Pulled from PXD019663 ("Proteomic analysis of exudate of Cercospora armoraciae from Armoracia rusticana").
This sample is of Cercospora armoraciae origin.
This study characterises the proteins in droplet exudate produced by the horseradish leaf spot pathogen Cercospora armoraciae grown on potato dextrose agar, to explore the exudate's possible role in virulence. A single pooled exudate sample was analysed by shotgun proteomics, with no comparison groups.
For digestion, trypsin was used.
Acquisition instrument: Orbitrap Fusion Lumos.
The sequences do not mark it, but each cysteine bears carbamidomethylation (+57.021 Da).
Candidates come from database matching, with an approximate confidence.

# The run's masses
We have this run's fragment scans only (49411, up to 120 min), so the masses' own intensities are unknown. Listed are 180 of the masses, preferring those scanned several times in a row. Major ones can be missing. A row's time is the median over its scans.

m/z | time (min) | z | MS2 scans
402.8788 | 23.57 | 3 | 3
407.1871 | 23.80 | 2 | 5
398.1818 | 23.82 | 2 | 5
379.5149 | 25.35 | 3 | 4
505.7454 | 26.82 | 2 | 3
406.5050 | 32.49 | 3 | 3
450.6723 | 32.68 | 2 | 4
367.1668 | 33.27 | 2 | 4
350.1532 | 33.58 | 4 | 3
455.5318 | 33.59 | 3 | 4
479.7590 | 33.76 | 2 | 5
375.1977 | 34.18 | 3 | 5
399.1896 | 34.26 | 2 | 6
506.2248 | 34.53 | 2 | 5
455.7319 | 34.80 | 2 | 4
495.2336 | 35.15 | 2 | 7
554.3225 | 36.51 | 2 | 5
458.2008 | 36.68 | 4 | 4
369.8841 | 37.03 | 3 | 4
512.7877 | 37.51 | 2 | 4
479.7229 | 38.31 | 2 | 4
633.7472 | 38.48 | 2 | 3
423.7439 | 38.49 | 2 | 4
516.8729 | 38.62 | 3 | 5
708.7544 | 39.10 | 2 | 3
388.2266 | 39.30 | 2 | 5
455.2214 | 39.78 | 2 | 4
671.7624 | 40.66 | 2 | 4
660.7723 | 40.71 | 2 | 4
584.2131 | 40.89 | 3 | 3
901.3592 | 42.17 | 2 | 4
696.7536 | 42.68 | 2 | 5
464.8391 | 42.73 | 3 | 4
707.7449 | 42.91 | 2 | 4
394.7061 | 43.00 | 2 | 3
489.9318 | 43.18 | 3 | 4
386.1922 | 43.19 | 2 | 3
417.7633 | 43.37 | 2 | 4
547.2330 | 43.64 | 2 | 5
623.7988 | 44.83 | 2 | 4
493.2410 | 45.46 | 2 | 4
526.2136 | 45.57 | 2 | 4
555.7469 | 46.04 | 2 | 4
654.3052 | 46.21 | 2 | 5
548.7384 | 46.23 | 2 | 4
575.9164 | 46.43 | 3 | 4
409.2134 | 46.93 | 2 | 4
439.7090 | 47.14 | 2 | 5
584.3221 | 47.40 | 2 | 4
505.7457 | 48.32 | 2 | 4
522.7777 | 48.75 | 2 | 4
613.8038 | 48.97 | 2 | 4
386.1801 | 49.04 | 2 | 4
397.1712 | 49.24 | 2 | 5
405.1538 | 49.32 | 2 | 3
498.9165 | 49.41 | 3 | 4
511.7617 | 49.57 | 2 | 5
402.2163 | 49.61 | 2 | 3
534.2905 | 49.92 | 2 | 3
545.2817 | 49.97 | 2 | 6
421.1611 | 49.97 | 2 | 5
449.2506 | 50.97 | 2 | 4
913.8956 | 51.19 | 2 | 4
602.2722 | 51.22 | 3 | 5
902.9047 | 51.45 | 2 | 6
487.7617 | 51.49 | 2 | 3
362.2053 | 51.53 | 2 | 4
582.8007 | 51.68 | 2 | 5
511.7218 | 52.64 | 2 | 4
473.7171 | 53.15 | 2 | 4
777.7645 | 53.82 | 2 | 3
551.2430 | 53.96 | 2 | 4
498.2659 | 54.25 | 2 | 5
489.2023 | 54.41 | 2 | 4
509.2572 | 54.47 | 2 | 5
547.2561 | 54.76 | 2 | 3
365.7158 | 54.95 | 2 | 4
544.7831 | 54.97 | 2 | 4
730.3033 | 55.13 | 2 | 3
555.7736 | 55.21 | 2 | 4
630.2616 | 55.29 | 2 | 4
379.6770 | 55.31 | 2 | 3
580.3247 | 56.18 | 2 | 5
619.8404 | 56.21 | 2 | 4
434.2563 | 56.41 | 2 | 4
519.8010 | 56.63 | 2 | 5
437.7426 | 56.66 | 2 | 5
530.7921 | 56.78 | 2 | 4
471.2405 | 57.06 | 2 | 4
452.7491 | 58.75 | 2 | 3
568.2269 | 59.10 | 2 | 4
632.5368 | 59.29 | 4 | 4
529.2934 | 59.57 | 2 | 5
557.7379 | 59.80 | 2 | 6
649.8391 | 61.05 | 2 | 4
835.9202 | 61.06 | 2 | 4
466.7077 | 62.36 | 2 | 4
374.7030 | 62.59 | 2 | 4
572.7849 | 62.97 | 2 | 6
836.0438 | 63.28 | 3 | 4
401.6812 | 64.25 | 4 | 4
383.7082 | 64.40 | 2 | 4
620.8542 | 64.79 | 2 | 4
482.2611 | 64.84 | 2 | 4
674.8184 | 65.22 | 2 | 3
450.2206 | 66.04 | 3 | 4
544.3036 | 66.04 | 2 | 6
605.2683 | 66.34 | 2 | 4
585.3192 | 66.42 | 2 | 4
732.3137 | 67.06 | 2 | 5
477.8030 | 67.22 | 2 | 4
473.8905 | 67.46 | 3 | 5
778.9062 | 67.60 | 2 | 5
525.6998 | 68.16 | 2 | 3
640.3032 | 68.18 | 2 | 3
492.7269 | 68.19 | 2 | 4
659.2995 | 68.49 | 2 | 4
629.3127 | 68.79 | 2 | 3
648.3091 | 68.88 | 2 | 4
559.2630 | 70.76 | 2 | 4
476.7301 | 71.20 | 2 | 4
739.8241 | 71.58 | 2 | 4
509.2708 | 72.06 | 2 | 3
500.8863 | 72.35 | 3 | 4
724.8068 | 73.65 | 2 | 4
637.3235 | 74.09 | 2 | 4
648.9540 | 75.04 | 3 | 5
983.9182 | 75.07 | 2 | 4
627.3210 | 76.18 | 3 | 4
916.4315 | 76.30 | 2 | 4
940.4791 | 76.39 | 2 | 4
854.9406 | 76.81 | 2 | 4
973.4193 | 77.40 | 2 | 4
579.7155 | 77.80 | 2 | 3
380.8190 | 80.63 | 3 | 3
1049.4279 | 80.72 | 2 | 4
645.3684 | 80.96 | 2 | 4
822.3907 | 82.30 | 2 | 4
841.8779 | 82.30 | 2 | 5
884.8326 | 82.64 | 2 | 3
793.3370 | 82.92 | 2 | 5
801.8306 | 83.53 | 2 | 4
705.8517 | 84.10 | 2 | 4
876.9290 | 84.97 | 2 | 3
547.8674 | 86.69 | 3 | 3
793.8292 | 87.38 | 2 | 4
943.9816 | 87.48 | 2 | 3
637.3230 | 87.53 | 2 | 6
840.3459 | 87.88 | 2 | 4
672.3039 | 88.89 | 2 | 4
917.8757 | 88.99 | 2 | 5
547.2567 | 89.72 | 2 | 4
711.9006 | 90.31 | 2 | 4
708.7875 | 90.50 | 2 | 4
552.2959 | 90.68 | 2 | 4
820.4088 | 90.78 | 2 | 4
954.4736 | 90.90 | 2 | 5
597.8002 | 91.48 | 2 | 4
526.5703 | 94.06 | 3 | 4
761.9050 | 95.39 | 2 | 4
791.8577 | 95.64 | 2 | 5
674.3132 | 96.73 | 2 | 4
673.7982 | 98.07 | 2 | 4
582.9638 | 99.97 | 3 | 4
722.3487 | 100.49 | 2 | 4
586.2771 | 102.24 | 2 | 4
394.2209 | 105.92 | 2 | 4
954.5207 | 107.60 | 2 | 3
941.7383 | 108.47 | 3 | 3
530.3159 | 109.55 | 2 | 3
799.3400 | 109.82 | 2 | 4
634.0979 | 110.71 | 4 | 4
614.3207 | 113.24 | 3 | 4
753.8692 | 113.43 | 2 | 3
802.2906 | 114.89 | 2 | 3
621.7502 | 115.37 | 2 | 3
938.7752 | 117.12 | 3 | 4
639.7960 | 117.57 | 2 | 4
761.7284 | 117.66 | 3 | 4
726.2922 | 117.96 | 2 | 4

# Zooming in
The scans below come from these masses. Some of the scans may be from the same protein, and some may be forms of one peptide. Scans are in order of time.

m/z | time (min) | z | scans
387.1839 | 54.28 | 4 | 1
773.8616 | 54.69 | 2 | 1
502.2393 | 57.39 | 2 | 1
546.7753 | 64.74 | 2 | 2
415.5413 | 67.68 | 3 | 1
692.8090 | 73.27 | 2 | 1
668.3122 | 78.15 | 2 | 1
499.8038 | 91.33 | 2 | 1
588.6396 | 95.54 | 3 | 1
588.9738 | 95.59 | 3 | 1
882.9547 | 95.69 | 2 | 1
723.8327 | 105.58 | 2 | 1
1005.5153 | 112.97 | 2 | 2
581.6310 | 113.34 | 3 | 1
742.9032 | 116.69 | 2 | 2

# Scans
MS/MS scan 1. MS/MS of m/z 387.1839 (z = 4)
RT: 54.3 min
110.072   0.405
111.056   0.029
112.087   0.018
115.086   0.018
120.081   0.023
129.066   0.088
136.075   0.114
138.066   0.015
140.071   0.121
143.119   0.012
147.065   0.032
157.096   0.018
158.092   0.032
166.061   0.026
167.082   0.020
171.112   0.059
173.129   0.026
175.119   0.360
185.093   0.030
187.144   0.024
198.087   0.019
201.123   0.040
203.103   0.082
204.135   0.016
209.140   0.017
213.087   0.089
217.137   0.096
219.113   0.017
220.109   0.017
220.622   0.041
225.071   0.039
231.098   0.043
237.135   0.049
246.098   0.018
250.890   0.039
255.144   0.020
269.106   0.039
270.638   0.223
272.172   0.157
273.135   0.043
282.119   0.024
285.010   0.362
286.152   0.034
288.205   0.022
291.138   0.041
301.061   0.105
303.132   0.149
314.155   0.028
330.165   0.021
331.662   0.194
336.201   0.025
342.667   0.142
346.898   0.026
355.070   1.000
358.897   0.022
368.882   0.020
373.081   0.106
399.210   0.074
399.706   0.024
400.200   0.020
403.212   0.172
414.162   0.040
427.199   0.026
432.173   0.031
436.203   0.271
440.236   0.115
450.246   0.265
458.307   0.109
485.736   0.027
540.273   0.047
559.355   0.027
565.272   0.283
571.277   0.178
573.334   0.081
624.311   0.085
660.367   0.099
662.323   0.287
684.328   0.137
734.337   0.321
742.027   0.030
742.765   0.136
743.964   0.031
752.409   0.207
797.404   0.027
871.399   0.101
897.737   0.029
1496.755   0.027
Likeliest peptide: MNTEVVHYMHQR picked at isotope +1, probability 99%
Protein: Bifunctional solanapyrone synthase (CB0940_04392, A0A2G5HJ50, Cercospora beticola)
Ion assignments: [(110.072, "immonium H"), (112.087, "immonium R-17"), (136.075, "immonium Y"), (158.092, "y1-17"), (175.119, "y1"), (220.622, "y3^2"), (286.152, "y2-17"), (291.138, "y6^3"), (330.165, "int. TEV"), (336.201, "int. VVH"), (400.200, "y9^3"), (432.173, "int. HYM"), (436.203, "y6^2"), (440.236, "y3"), (485.736, "y7^2"), (571.277, "y4"), (734.337, "y5"), (871.399, "y6")]

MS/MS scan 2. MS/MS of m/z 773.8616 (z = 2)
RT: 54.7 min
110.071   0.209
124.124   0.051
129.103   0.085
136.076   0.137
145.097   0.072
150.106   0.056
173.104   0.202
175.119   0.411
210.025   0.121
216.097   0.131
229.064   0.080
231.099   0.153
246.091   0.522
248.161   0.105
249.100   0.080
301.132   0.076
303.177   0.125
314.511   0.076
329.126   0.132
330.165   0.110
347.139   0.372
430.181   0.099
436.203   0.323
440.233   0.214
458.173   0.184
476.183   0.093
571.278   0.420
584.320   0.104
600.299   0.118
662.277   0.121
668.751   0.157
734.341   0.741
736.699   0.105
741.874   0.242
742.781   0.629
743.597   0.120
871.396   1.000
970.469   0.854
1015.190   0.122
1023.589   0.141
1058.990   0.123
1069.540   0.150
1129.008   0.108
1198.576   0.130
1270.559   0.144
Likeliest peptide: MNTEVVHYMHQR picked at isotope +2, probability 99%
Protein: Bifunctional solanapyrone synthase (CB0940_04392, A0A2G5HJ50, Cercospora beticola)
Ion assignments: [(110.071, "immonium H"), (136.076, "immonium Y"), (175.119, "y1"), (216.097, "int. NT"), (229.064, "b2-17"), (231.099, "int. TE"), (246.091, "b2"), (301.132, "int. HY"), (303.177, "y2"), (329.126, "b3-18"), (330.165, "int. TEV"), (347.139, "b3"), (436.203, "y6^2"), (440.233, "y3"), (458.173, "b4-18"), (476.183, "b4"), (571.278, "y4"), (734.341, "y5"), (871.396, "y6"), (970.469, "y7"), (1069.540, "y8"), (1198.576, "y9")]

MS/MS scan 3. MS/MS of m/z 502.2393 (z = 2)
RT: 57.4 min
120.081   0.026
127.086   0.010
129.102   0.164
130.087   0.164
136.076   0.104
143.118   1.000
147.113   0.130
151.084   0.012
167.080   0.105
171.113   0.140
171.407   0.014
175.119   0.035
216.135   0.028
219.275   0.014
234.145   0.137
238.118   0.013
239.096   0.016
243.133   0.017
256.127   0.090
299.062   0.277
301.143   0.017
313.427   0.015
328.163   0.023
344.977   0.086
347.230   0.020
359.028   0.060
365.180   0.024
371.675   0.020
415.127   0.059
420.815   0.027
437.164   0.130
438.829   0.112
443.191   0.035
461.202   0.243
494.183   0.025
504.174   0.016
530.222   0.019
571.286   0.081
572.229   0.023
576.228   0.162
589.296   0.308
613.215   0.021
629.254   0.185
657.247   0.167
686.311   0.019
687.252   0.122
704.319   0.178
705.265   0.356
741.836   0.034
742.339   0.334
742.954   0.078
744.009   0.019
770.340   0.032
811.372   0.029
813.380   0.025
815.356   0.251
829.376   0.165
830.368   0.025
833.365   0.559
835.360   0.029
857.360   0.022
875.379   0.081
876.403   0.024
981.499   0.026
Likeliest peptide: GIEDGYISK + a sodium ion in place of a proton (+21.982 Da) (site open), probability 90%
Protein: Uncharacterized protein (CKM354_001059900, A0A9P3CVK1, Cercospora kikuchii)
Ion assignments: [(129.102, "y1-18"), (130.087, "y1-17"), (136.076, "immonium Y"), (143.118, "a2"), (147.113, "y1"), (171.113, "b2"), (216.135, "y2-18"), (234.145, "y2"), (243.133, "int. IE"), (347.230, "y3"), (437.164, "b4"), (494.183, "b5"), (629.254, "a6"), (657.247, "b6"), (686.311, "y6-18"), (704.319, "y6"), (742.339, "a7"), (770.340, "b7"), (815.356, "y7-18"), (829.376, "a8"), (833.365, "y7"), (857.360, "b8")]

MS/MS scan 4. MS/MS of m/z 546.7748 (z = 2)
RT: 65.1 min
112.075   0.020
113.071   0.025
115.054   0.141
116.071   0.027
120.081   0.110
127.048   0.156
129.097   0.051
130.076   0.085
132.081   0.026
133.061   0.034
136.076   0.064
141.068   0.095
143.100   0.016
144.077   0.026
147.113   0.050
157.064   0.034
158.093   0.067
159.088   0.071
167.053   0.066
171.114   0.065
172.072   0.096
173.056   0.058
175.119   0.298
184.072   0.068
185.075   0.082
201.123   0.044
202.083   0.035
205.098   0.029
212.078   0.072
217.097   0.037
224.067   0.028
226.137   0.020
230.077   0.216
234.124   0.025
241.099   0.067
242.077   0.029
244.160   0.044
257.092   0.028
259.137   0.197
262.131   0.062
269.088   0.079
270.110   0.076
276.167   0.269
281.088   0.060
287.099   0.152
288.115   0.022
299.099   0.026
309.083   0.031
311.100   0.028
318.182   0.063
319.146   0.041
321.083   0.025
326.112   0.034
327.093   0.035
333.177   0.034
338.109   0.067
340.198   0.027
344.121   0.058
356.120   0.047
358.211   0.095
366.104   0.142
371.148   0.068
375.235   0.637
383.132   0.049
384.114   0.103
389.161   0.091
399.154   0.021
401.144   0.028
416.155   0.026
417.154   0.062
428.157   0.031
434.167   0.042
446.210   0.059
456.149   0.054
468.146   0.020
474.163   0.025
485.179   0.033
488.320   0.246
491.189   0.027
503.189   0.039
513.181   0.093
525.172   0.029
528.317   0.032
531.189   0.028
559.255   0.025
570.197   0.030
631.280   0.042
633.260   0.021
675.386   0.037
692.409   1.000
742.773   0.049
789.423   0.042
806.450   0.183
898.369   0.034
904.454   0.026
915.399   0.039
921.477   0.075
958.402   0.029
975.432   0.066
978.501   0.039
Likeliest peptide: GGGN[Deamidated]NFGIVTR, probability 99%
Protein: Bifunctional solanapyrone synthase (CB0940_04392, A0A2G5HJ50, Cercospora beticola)
Ion assignments: [(120.081, "immonium F"), (144.077, "a3"), (158.093, "y1-17"), (171.114, "int. GI"), (172.072, "b3"), (173.056, "int. GN[Deamidated]"), (175.119, "y1"), (201.123, "int. VT"), (202.083, "int. N[Deamidated]N-28"), (205.098, "int. FG"), (230.077, "int. N[Deamidated]N"), (269.088, "b4-18"), (276.167, "y2"), (287.099, "b4"), (318.182, "int. FGI"), (344.121, "int. GGN[Deamidated]N"), (358.211, "y3-17"), (375.235, "y3"), (383.132, "b5-18"), (384.114, "b5-17"), (401.144, "b5"), (434.167, "int. GN[Deamidated]NF"), (488.320, "y4"), (528.317, "y5-17"), (675.386, "y6-17"), (692.409, "y6"), (789.423, "y7-17"), (806.450, "y7"), (904.454, "y8-17"), (921.477, "y8"), (978.501, "y9")]

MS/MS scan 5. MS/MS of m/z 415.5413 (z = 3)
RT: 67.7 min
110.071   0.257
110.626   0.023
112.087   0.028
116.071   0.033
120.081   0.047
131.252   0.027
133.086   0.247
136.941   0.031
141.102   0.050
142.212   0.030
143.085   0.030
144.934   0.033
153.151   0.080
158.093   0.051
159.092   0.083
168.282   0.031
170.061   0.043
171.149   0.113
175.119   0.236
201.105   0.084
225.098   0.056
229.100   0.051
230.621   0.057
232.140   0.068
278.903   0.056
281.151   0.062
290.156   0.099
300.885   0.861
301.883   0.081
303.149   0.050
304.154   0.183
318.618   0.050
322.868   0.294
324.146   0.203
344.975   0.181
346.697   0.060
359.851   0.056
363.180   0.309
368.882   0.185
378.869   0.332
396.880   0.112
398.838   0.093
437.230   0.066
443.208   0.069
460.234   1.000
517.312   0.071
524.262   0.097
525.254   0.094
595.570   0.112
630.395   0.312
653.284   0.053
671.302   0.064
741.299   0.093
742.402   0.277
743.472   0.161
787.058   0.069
Likeliest peptide: LWHSM[Oxidation]IPMGR picked at isotope +1, probability 99%
Protein: NADP-dependent mannitol dehydrogenase (CKM354_000525400, A0A9P3FC58, Cercospora kikuchii)
Ion assignments: [(110.071, "immonium H"), (112.087, "immonium R-17"), (158.093, "y1-17"), (159.092, "immonium W"), (175.119, "y1"), (230.621, "y4^2"), (232.140, "y2"), (363.180, "y3"), (437.230, "b3"), (443.208, "y4-17"), (460.234, "y4"), (524.262, "b4"), (653.284, "b5-18"), (671.302, "b5")]

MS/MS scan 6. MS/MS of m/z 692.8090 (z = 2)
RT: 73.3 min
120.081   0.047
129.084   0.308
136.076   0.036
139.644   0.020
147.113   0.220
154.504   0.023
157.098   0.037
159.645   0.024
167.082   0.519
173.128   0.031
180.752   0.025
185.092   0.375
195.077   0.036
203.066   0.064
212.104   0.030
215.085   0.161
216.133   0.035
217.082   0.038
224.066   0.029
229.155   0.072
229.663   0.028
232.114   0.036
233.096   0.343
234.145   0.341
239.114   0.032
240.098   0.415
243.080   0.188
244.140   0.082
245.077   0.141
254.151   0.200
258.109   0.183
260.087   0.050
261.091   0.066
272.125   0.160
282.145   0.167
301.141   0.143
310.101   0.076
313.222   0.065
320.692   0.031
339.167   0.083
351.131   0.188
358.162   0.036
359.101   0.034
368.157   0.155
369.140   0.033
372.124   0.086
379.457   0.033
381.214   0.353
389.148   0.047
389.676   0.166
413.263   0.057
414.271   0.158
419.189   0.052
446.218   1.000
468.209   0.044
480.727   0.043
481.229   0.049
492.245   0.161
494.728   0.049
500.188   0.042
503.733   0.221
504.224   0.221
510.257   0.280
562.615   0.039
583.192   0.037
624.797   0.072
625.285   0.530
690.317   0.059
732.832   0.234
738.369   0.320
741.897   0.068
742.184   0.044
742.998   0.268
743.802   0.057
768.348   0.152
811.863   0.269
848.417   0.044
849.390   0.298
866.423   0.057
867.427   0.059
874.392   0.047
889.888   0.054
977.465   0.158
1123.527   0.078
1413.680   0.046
Likeliest peptide: EMEQQLDEFSK picked at isotope +1, probability 99%
Protein: Glucose-6-phosphate 1-dehydrogenase (CKM354_001109000, A0A9P3FL47, Cercospora kikuchii)
Ion assignments: [(120.081, "immonium F"), (147.113, "y1"), (216.133, "y2-18"), (233.096, "a2"), (234.145, "y2"), (243.080, "b2-18"), (261.091, "b2"), (358.162, "int. LDE"), (372.124, "b3-18"), (381.214, "y3"), (389.148, "int. MEQ"), (492.245, "y4-18"), (510.257, "y4"), (625.285, "y5"), (738.369, "y6"), (848.417, "y7-18"), (849.390, "y7-17"), (866.423, "y7"), (867.427, "y7+i"), (977.465, "y8-17"), (1123.527, "y9")]

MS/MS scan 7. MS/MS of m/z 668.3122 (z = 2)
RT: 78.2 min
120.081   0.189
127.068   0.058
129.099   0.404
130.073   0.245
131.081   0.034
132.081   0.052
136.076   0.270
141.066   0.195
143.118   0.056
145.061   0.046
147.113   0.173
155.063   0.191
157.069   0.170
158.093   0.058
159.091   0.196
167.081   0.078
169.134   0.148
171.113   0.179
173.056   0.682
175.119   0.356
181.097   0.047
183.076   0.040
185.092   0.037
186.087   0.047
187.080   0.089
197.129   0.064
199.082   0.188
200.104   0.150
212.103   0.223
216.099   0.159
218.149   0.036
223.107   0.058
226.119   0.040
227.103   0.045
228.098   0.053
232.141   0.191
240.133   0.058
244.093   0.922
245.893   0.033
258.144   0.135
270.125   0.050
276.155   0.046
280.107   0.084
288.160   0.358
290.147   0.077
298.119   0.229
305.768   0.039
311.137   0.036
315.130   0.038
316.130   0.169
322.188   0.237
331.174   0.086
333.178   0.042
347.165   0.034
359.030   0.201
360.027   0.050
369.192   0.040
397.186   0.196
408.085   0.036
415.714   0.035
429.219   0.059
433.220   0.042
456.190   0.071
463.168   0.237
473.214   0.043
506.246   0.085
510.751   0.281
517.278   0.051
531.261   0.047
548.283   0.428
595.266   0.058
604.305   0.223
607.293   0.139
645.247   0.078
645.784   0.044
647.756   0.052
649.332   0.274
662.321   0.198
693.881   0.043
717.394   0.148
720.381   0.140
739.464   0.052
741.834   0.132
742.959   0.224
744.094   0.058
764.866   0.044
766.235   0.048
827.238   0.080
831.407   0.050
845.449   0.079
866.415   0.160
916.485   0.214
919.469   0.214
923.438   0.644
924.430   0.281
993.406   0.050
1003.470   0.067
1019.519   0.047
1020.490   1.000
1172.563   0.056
Likeliest peptide: DGAAPGGFNPEFR picked at isotope +1, probability 99%
Protein: Plectin/eS10 N-terminal domain-containing protein (CKM354_000278700, A0A9P3C9Z3, Cercospora kikuchii)
Ion assignments: [(120.081, "immonium F"), (145.061, "a2"), (158.093, "y1-17"), (173.056, "b2"), (175.119, "y1"), (200.104, "int. GAA"), (212.103, "int. PGG"), (216.099, "a3"), (226.119, "int. APG"), (240.133, "int. AAP"), (244.093, "b3"), (315.130, "b4"), (322.188, "y2"), (433.220, "y3-18"), (473.214, "int. PGGFN"), (510.751, "y9^2"), (531.261, "y4-17"), (548.283, "y4"), (662.321, "y5"), (866.415, "y7"), (923.438, "y8"), (1003.470, "y9-17"), (1020.490, "y9")]

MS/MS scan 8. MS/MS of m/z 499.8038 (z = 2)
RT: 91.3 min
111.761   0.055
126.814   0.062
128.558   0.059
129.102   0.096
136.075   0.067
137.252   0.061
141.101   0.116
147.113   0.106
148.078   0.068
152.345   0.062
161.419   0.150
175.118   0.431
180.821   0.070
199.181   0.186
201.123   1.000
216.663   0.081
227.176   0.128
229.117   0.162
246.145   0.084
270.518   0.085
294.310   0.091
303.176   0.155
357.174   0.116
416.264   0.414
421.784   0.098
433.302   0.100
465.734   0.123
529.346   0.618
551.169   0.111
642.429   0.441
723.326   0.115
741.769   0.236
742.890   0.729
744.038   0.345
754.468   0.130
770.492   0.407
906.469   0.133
Likeliest peptide: DLQLILQR, probability 95%
Protein: vWA found in TerF C terminus domain-containing protein (CKM354_000994000, A0A9P3FGT8, Cercospora kikuchii)
Ion assignments: [(175.118, "y1"), (199.181, "int. LI-28"), (201.123, "a2"), (227.176, "int. LI"), (229.117, "b2"), (303.176, "y2"), (357.174, "b3"), (416.264, "y3"), (529.346, "y4"), (642.429, "y5"), (770.492, "y6")]

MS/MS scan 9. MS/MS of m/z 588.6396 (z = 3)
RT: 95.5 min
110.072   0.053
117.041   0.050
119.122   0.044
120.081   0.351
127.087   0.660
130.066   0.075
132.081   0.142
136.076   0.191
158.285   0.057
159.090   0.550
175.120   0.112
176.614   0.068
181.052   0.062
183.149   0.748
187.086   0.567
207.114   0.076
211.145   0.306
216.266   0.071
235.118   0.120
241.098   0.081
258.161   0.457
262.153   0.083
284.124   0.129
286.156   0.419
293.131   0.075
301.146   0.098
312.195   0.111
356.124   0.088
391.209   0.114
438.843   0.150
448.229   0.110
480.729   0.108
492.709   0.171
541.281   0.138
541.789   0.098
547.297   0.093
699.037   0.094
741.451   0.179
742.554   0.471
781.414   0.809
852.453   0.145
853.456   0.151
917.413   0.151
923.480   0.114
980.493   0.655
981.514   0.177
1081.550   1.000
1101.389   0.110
Likeliest peptide: VWADPITGAAPHVWSR picked at isotope +1, probability 99%
Protein: Uncharacterized protein (CKM354_001059900, A0A9P3CVK1, Cercospora kikuchii)
Ion assignments: [(110.072, "immonium H"), (159.090, "immonium W"), (175.120, "y1"), (183.149, "int. PI-28"), (211.145, "int. PI"), (235.118, "int. PH"), (258.161, "a2"), (262.153, "y2"), (284.124, "int. ADP"), (286.156, "b2"), (391.209, "y6^2"), (448.229, "y3"), (541.281, "y10^2"), (547.297, "y4"), (781.414, "y6"), (852.453, "y7"), (853.456, "y7+i"), (923.480, "y8"), (980.493, "y9"), (1081.550, "y10")]

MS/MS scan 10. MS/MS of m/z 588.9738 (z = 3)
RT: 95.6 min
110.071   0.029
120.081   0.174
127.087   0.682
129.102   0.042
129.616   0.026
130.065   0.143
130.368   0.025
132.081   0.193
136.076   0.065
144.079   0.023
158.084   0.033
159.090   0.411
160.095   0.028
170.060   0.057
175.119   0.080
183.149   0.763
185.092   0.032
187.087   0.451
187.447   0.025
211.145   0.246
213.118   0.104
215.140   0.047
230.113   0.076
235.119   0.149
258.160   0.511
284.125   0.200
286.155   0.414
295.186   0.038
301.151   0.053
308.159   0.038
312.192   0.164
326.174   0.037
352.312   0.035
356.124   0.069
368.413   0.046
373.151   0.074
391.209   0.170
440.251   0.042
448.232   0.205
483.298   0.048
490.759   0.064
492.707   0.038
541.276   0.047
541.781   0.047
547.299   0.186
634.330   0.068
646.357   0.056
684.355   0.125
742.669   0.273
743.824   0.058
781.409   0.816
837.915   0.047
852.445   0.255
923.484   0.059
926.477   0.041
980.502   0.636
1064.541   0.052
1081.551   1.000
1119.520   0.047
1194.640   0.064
Likeliest peptide: VWADPITGAAPHVWSR picked at isotope +2, probability 99%
Protein: Uncharacterized protein (CKM354_001059900, A0A9P3CVK1, Cercospora kikuchii)
Ion assignments: [(110.071, "immonium H"), (159.090, "immonium W"), (160.095, "immonium W+i"), (175.119, "y1"), (183.149, "int. PI-28"), (211.145, "int. PI"), (215.140, "int. IT"), (230.113, "int. TGA"), (235.119, "int. PH"), (258.160, "a2"), (284.125, "int. ADP"), (286.155, "b2"), (301.151, "int. TGAA"), (312.192, "int. PIT"), (373.151, "int. WAD"), (391.209, "y6^2"), (440.251, "int. PITGA"), (448.232, "y3"), (490.759, "y9^2"), (541.276, "y10^2"), (541.781, "y10^2+i"), (547.299, "y4"), (646.357, "y12^2"), (684.355, "y5"), (781.409, "y6"), (852.445, "y7"), (923.484, "y8"), (980.502, "y9"), (1081.551, "y10"), (1194.640, "y11")]

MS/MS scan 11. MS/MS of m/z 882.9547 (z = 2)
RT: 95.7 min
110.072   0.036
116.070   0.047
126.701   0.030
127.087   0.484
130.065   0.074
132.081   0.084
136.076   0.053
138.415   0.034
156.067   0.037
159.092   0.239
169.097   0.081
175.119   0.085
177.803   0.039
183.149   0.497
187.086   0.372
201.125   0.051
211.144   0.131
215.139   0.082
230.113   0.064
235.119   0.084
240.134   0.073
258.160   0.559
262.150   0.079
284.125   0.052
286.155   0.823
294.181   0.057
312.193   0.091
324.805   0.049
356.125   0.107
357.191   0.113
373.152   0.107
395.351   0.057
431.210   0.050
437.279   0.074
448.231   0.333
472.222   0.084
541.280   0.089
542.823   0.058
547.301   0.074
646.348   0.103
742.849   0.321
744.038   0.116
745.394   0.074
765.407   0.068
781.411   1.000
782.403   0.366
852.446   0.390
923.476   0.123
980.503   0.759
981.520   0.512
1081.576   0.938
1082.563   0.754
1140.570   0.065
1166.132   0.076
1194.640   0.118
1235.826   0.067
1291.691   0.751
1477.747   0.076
Likeliest peptide: VWADPITGAAPHVWSR picked at isotope +2, probability 99%
Protein: Uncharacterized protein (CKM354_001059900, A0A9P3CVK1, Cercospora kikuchii)
Ion assignments: [(110.072, "immonium H"), (159.092, "immonium W"), (169.097, "int. AP"), (175.119, "y1"), (183.149, "int. PI-28"), (211.144, "int. PI"), (215.139, "int. IT"), (230.113, "int. TGA"), (235.119, "int. PH"), (240.134, "int. AAP"), (258.160, "a2"), (262.150, "y2"), (284.125, "int. ADP"), (286.155, "b2"), (294.181, "int. PIT-18"), (312.193, "int. PIT"), (357.191, "b3"), (373.152, "int. WAD"), (431.210, "y3-17"), (448.231, "y3"), (472.222, "b4"), (541.280, "y10^2"), (547.301, "y4"), (646.348, "y12^2"), (781.411, "y6"), (852.446, "y7"), (923.476, "y8"), (980.503, "y9"), (1194.640, "y11"), (1291.691, "y12"), (1477.747, "y14")]

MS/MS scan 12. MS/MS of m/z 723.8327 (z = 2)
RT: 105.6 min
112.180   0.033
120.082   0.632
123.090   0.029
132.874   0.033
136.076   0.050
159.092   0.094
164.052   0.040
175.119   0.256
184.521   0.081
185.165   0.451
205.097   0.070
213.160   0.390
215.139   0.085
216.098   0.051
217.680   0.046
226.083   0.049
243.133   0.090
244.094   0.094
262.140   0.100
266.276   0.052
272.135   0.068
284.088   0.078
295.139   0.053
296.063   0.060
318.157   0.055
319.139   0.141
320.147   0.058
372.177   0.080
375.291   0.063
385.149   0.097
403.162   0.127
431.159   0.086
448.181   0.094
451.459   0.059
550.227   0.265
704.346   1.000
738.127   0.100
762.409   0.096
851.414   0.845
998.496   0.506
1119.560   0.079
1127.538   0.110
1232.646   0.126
Likeliest peptide: FGNEFFGATWNR picked at isotope +1, probability 99%
Protein: Glucose-6-phosphate 1-dehydrogenase (CKM354_001109000, A0A9P3FL47, Cercospora kikuchii)
Ion assignments: [(120.082, "immonium F"), (159.092, "immonium W"), (175.119, "y1"), (205.097, "b2"), (216.098, "int. NE-28"), (226.083, "int. NE-18"), (244.094, "int. NE"), (272.135, "y2-17"), (319.139, "b3"), (431.159, "b4-17"), (448.181, "b4"), (704.346, "y6"), (851.414, "y7"), (998.496, "y8"), (1127.538, "y9")]

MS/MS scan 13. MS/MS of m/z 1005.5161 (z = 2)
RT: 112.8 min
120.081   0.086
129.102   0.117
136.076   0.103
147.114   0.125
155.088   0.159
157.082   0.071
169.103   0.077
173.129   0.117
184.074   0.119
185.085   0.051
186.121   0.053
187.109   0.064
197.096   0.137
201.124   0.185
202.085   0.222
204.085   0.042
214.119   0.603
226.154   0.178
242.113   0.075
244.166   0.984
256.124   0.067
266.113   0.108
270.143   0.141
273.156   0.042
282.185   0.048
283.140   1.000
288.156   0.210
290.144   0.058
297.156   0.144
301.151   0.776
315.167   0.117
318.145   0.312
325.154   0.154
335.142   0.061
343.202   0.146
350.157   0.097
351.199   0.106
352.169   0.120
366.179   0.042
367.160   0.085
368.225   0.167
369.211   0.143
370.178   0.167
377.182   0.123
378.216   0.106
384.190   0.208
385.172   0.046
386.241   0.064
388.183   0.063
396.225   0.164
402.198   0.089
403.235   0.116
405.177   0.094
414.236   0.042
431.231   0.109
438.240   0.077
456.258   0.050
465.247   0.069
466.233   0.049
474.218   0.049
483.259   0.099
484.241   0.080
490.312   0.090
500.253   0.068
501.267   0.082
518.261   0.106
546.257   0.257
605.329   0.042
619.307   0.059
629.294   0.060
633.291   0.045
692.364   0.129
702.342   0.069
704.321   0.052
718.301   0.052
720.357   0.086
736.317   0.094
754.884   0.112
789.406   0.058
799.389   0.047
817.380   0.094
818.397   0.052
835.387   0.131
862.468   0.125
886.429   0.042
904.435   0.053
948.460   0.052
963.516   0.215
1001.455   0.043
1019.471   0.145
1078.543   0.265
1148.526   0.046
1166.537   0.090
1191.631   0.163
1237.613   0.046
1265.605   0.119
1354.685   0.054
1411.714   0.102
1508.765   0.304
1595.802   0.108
Likeliest peptide: VNSISPGYIDTGLSDFVPK picked at isotope +1, probability 99%
Protein: NADP-dependent mannitol dehydrogenase (CKM354_000525400, A0A9P3FC58, Cercospora kikuchii)
Ion assignments: [(120.081, "immonium F"), (129.102, "y1-18"), (136.076, "immonium Y"), (147.114, "y1"), (173.129, "int. SI-28"), (186.121, "a2"), (197.096, "b2-17"), (201.124, "int. SI"), (214.119, "b2"), (226.154, "y2-18"), (242.113, "int. SPG"), (244.166, "y2"), (270.143, "int. SIS-18"), (273.156, "a3"), (283.140, "b3-18"), (288.156, "int. SIS"), (297.156, "int. NSI-18"), (301.151, "b3"), (315.167, "int. NSI"), (318.145, "int. PGY"), (386.241, "a4"), (396.225, "b4-18"), (402.198, "int. NSIS"), (405.177, "int. SPGY"), (414.236, "b4"), (431.231, "int. PGYI"), (483.259, "b5-18"), (484.241, "b5-17"), (501.267, "b5"), (546.257, "int. PGYID"), (605.329, "y5"), (692.364, "y6"), (754.884, "y14^2"), (789.406, "y15-18^2"), (818.397, "b8"), (862.468, "y8"), (963.516, "y9"), (1078.543, "y10"), (1191.631, "y11"), (1354.685, "y12"), (1411.714, "y13"), (1508.765, "y14"), (1595.802, "y15")]

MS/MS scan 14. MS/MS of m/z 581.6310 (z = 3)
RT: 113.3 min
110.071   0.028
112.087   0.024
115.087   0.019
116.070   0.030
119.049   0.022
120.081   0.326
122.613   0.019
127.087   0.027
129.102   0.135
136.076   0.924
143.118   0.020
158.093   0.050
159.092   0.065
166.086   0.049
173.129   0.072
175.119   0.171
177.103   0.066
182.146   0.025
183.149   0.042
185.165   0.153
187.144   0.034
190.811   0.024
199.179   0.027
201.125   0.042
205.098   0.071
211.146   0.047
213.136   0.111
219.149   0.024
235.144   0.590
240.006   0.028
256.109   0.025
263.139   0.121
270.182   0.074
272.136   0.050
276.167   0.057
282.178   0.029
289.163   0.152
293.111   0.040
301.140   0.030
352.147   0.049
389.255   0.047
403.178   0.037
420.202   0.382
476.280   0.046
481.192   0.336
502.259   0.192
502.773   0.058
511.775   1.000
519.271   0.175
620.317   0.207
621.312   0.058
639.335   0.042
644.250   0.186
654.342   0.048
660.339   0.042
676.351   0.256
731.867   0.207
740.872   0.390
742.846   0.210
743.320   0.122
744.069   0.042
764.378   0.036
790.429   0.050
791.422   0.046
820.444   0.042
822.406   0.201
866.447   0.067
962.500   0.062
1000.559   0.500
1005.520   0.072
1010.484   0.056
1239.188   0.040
Likeliest peptide: VYETLDPLGLTVMGGR with a sodium ion in place of a proton (+21.982 Da); the site is not settled, probability 90%
Protein: Bifunctional solanapyrone synthase (CB0940_04392, A0A2G5HJ50, Cercospora beticola)
Ion assignments: [(112.087, "immonium R-17"), (136.076, "immonium Y"), (158.093, "y1-17"), (173.129, "int. TV-28"), (175.119, "y1"), (183.149, "int. PL-28"), (201.125, "int. TV"), (211.146, "int. PL"), (235.144, "a2"), (263.139, "b2"), (272.136, "y3-17"), (289.163, "y3"), (293.111, "int. YE"), (352.147, "int. TLD[Cation:Na]"), (403.178, "y4-17"), (420.202, "y4"), (481.192, "int. ETLD[Cation:Na]"), (519.271, "y5"), (620.317, "y6"), (676.351, "y13^2"), (731.867, "y14-18^2"), (740.872, "y14^2"), (743.320, "b6"), (790.429, "y8"), (822.406, "y15^2"), (1000.559, "y10"), (1010.484, "b9")]

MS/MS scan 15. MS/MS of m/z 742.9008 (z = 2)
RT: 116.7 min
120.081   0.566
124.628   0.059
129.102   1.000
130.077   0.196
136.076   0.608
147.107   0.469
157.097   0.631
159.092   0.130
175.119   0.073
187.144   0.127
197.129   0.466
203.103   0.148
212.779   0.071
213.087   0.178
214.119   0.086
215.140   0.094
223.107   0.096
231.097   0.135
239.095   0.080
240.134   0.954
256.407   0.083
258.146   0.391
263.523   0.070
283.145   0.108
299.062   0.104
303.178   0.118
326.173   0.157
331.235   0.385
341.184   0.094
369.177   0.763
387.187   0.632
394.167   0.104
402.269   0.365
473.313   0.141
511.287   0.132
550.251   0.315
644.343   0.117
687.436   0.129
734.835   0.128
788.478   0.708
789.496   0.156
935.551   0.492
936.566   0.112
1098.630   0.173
Likeliest peptide: [Carbamyl]-LTEYFTTLAAAIK, probability 90%
Protein: Uncharacterized protein (CKM354_001059900, A0A9P3CVK1, Cercospora kikuchii)
Ion assignments: [(120.081, "immonium F"), (129.102, "a1"), (136.076, "immonium Y"), (157.097, "b1"), (187.144, "int. TL-28"), (197.129, "int. TL-18"), (203.103, "int. TT"), (213.087, "int. TE-18"), (214.119, "int. AAA"), (215.140, "int. TL"), (231.097, "int. TE"), (240.134, "b2-18"), (258.146, "b2"), (331.235, "y3"), (369.177, "b3-18"), (387.187, "b3"), (402.269, "y4"), (473.313, "y5"), (550.251, "b4"), (687.436, "y7"), (788.478, "y8"), (935.551, "y9"), (1098.630, "y10")]

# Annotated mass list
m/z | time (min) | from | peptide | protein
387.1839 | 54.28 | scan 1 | MNTEVVHYMHQR picked at isotope +1 | Bifunctional solanapyrone synthase (A0A2G5HJ50)
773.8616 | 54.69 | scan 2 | MNTEVVHYMHQR picked at isotope +2 | Bifunctional solanapyrone synthase (A0A2G5HJ50)
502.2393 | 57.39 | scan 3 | GIEDGYISK, carrying a sodium ion in place of a proton (+21.982 Da) at an undetermined site | Uncharacterized protein (A0A9P3CVK1)
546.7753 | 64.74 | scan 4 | GGGN[Deamidated]NFGIVTR | Bifunctional solanapyrone synthase (A0A2G5HJ50)
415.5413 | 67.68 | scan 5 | LWHSM[Oxidation]IPMGR picked at isotope +1 | NADP-dependent mannitol dehydrogenase (A0A9P3FC58)
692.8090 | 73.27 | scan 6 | EMEQQLDEFSK picked at isotope +1 | Glucose-6-phosphate 1-dehydrogenase (A0A9P3FL47)
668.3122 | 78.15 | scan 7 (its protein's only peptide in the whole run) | DGAAPGGFNPEFR picked at isotope +1 | Plectin/eS10 N-terminal domain-containing protein (A0A9P3C9Z3) (rests on one peptide)
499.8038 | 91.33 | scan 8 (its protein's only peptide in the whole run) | DLQLILQR | vWA found in TerF C terminus domain-containing protein (A0A9P3FGT8) (rests on one peptide)
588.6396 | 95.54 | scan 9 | VWADPITGAAPHVWSR picked at isotope +1 | Uncharacterized protein (A0A9P3CVK1)
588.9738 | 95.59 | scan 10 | VWADPITGAAPHVWSR picked at isotope +2 | Uncharacterized protein (A0A9P3CVK1)
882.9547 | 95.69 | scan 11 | VWADPITGAAPHVWSR picked at isotope +2 | Uncharacterized protein (A0A9P3CVK1)
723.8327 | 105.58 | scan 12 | FGNEFFGATWNR picked at isotope +1 | Glucose-6-phosphate 1-dehydrogenase (A0A9P3FL47)
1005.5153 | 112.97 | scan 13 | VNSISPGYIDTGLSDFVPK picked at isotope +1 | NADP-dependent mannitol dehydrogenase (A0A9P3FC58)
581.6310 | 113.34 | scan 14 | VYETLDPLGLTVMGGR, carrying a sodium ion in place of a proton (+21.982 Da) at an undetermined site | Bifunctional solanapyrone synthase (A0A2G5HJ50)
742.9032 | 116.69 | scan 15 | [Carbamyl]-LTEYFTTLAAAIK | Uncharacterized protein (A0A9P3CVK1)

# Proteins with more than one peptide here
- Scans 1, 2, 4 and 14: 3 peptides of Bifunctional solanapyrone synthase (CB0940_04392, A0A2G5HJ50, Cercospora beticola). These scans cover residues 150-165, 223-233 and 353-364 of its 503 residues.
- Scans 3, 9, 10, 11 and 15: 3 peptides of Uncharacterized protein (CKM354_001059900, A0A9P3CVK1, Cercospora kikuchii). These scans cover residues 204-219, 245-257 and 298-306 of its 379 residues.
- Scans 5 and 13: 2 peptides of NADP-dependent mannitol dehydrogenase (CKM354_000525400, A0A9P3FC58, Cercospora kikuchii). These scans cover residues 198-216 and 221-230 of its 266 residues.
- Scans 6 and 12: 2 peptides of Glucose-6-phosphate 1-dehydrogenase (CKM354_001109000, A0A9P3FL47, Cercospora kikuchii). These scans cover residues 85-95 and 209-220 of its 511 residues.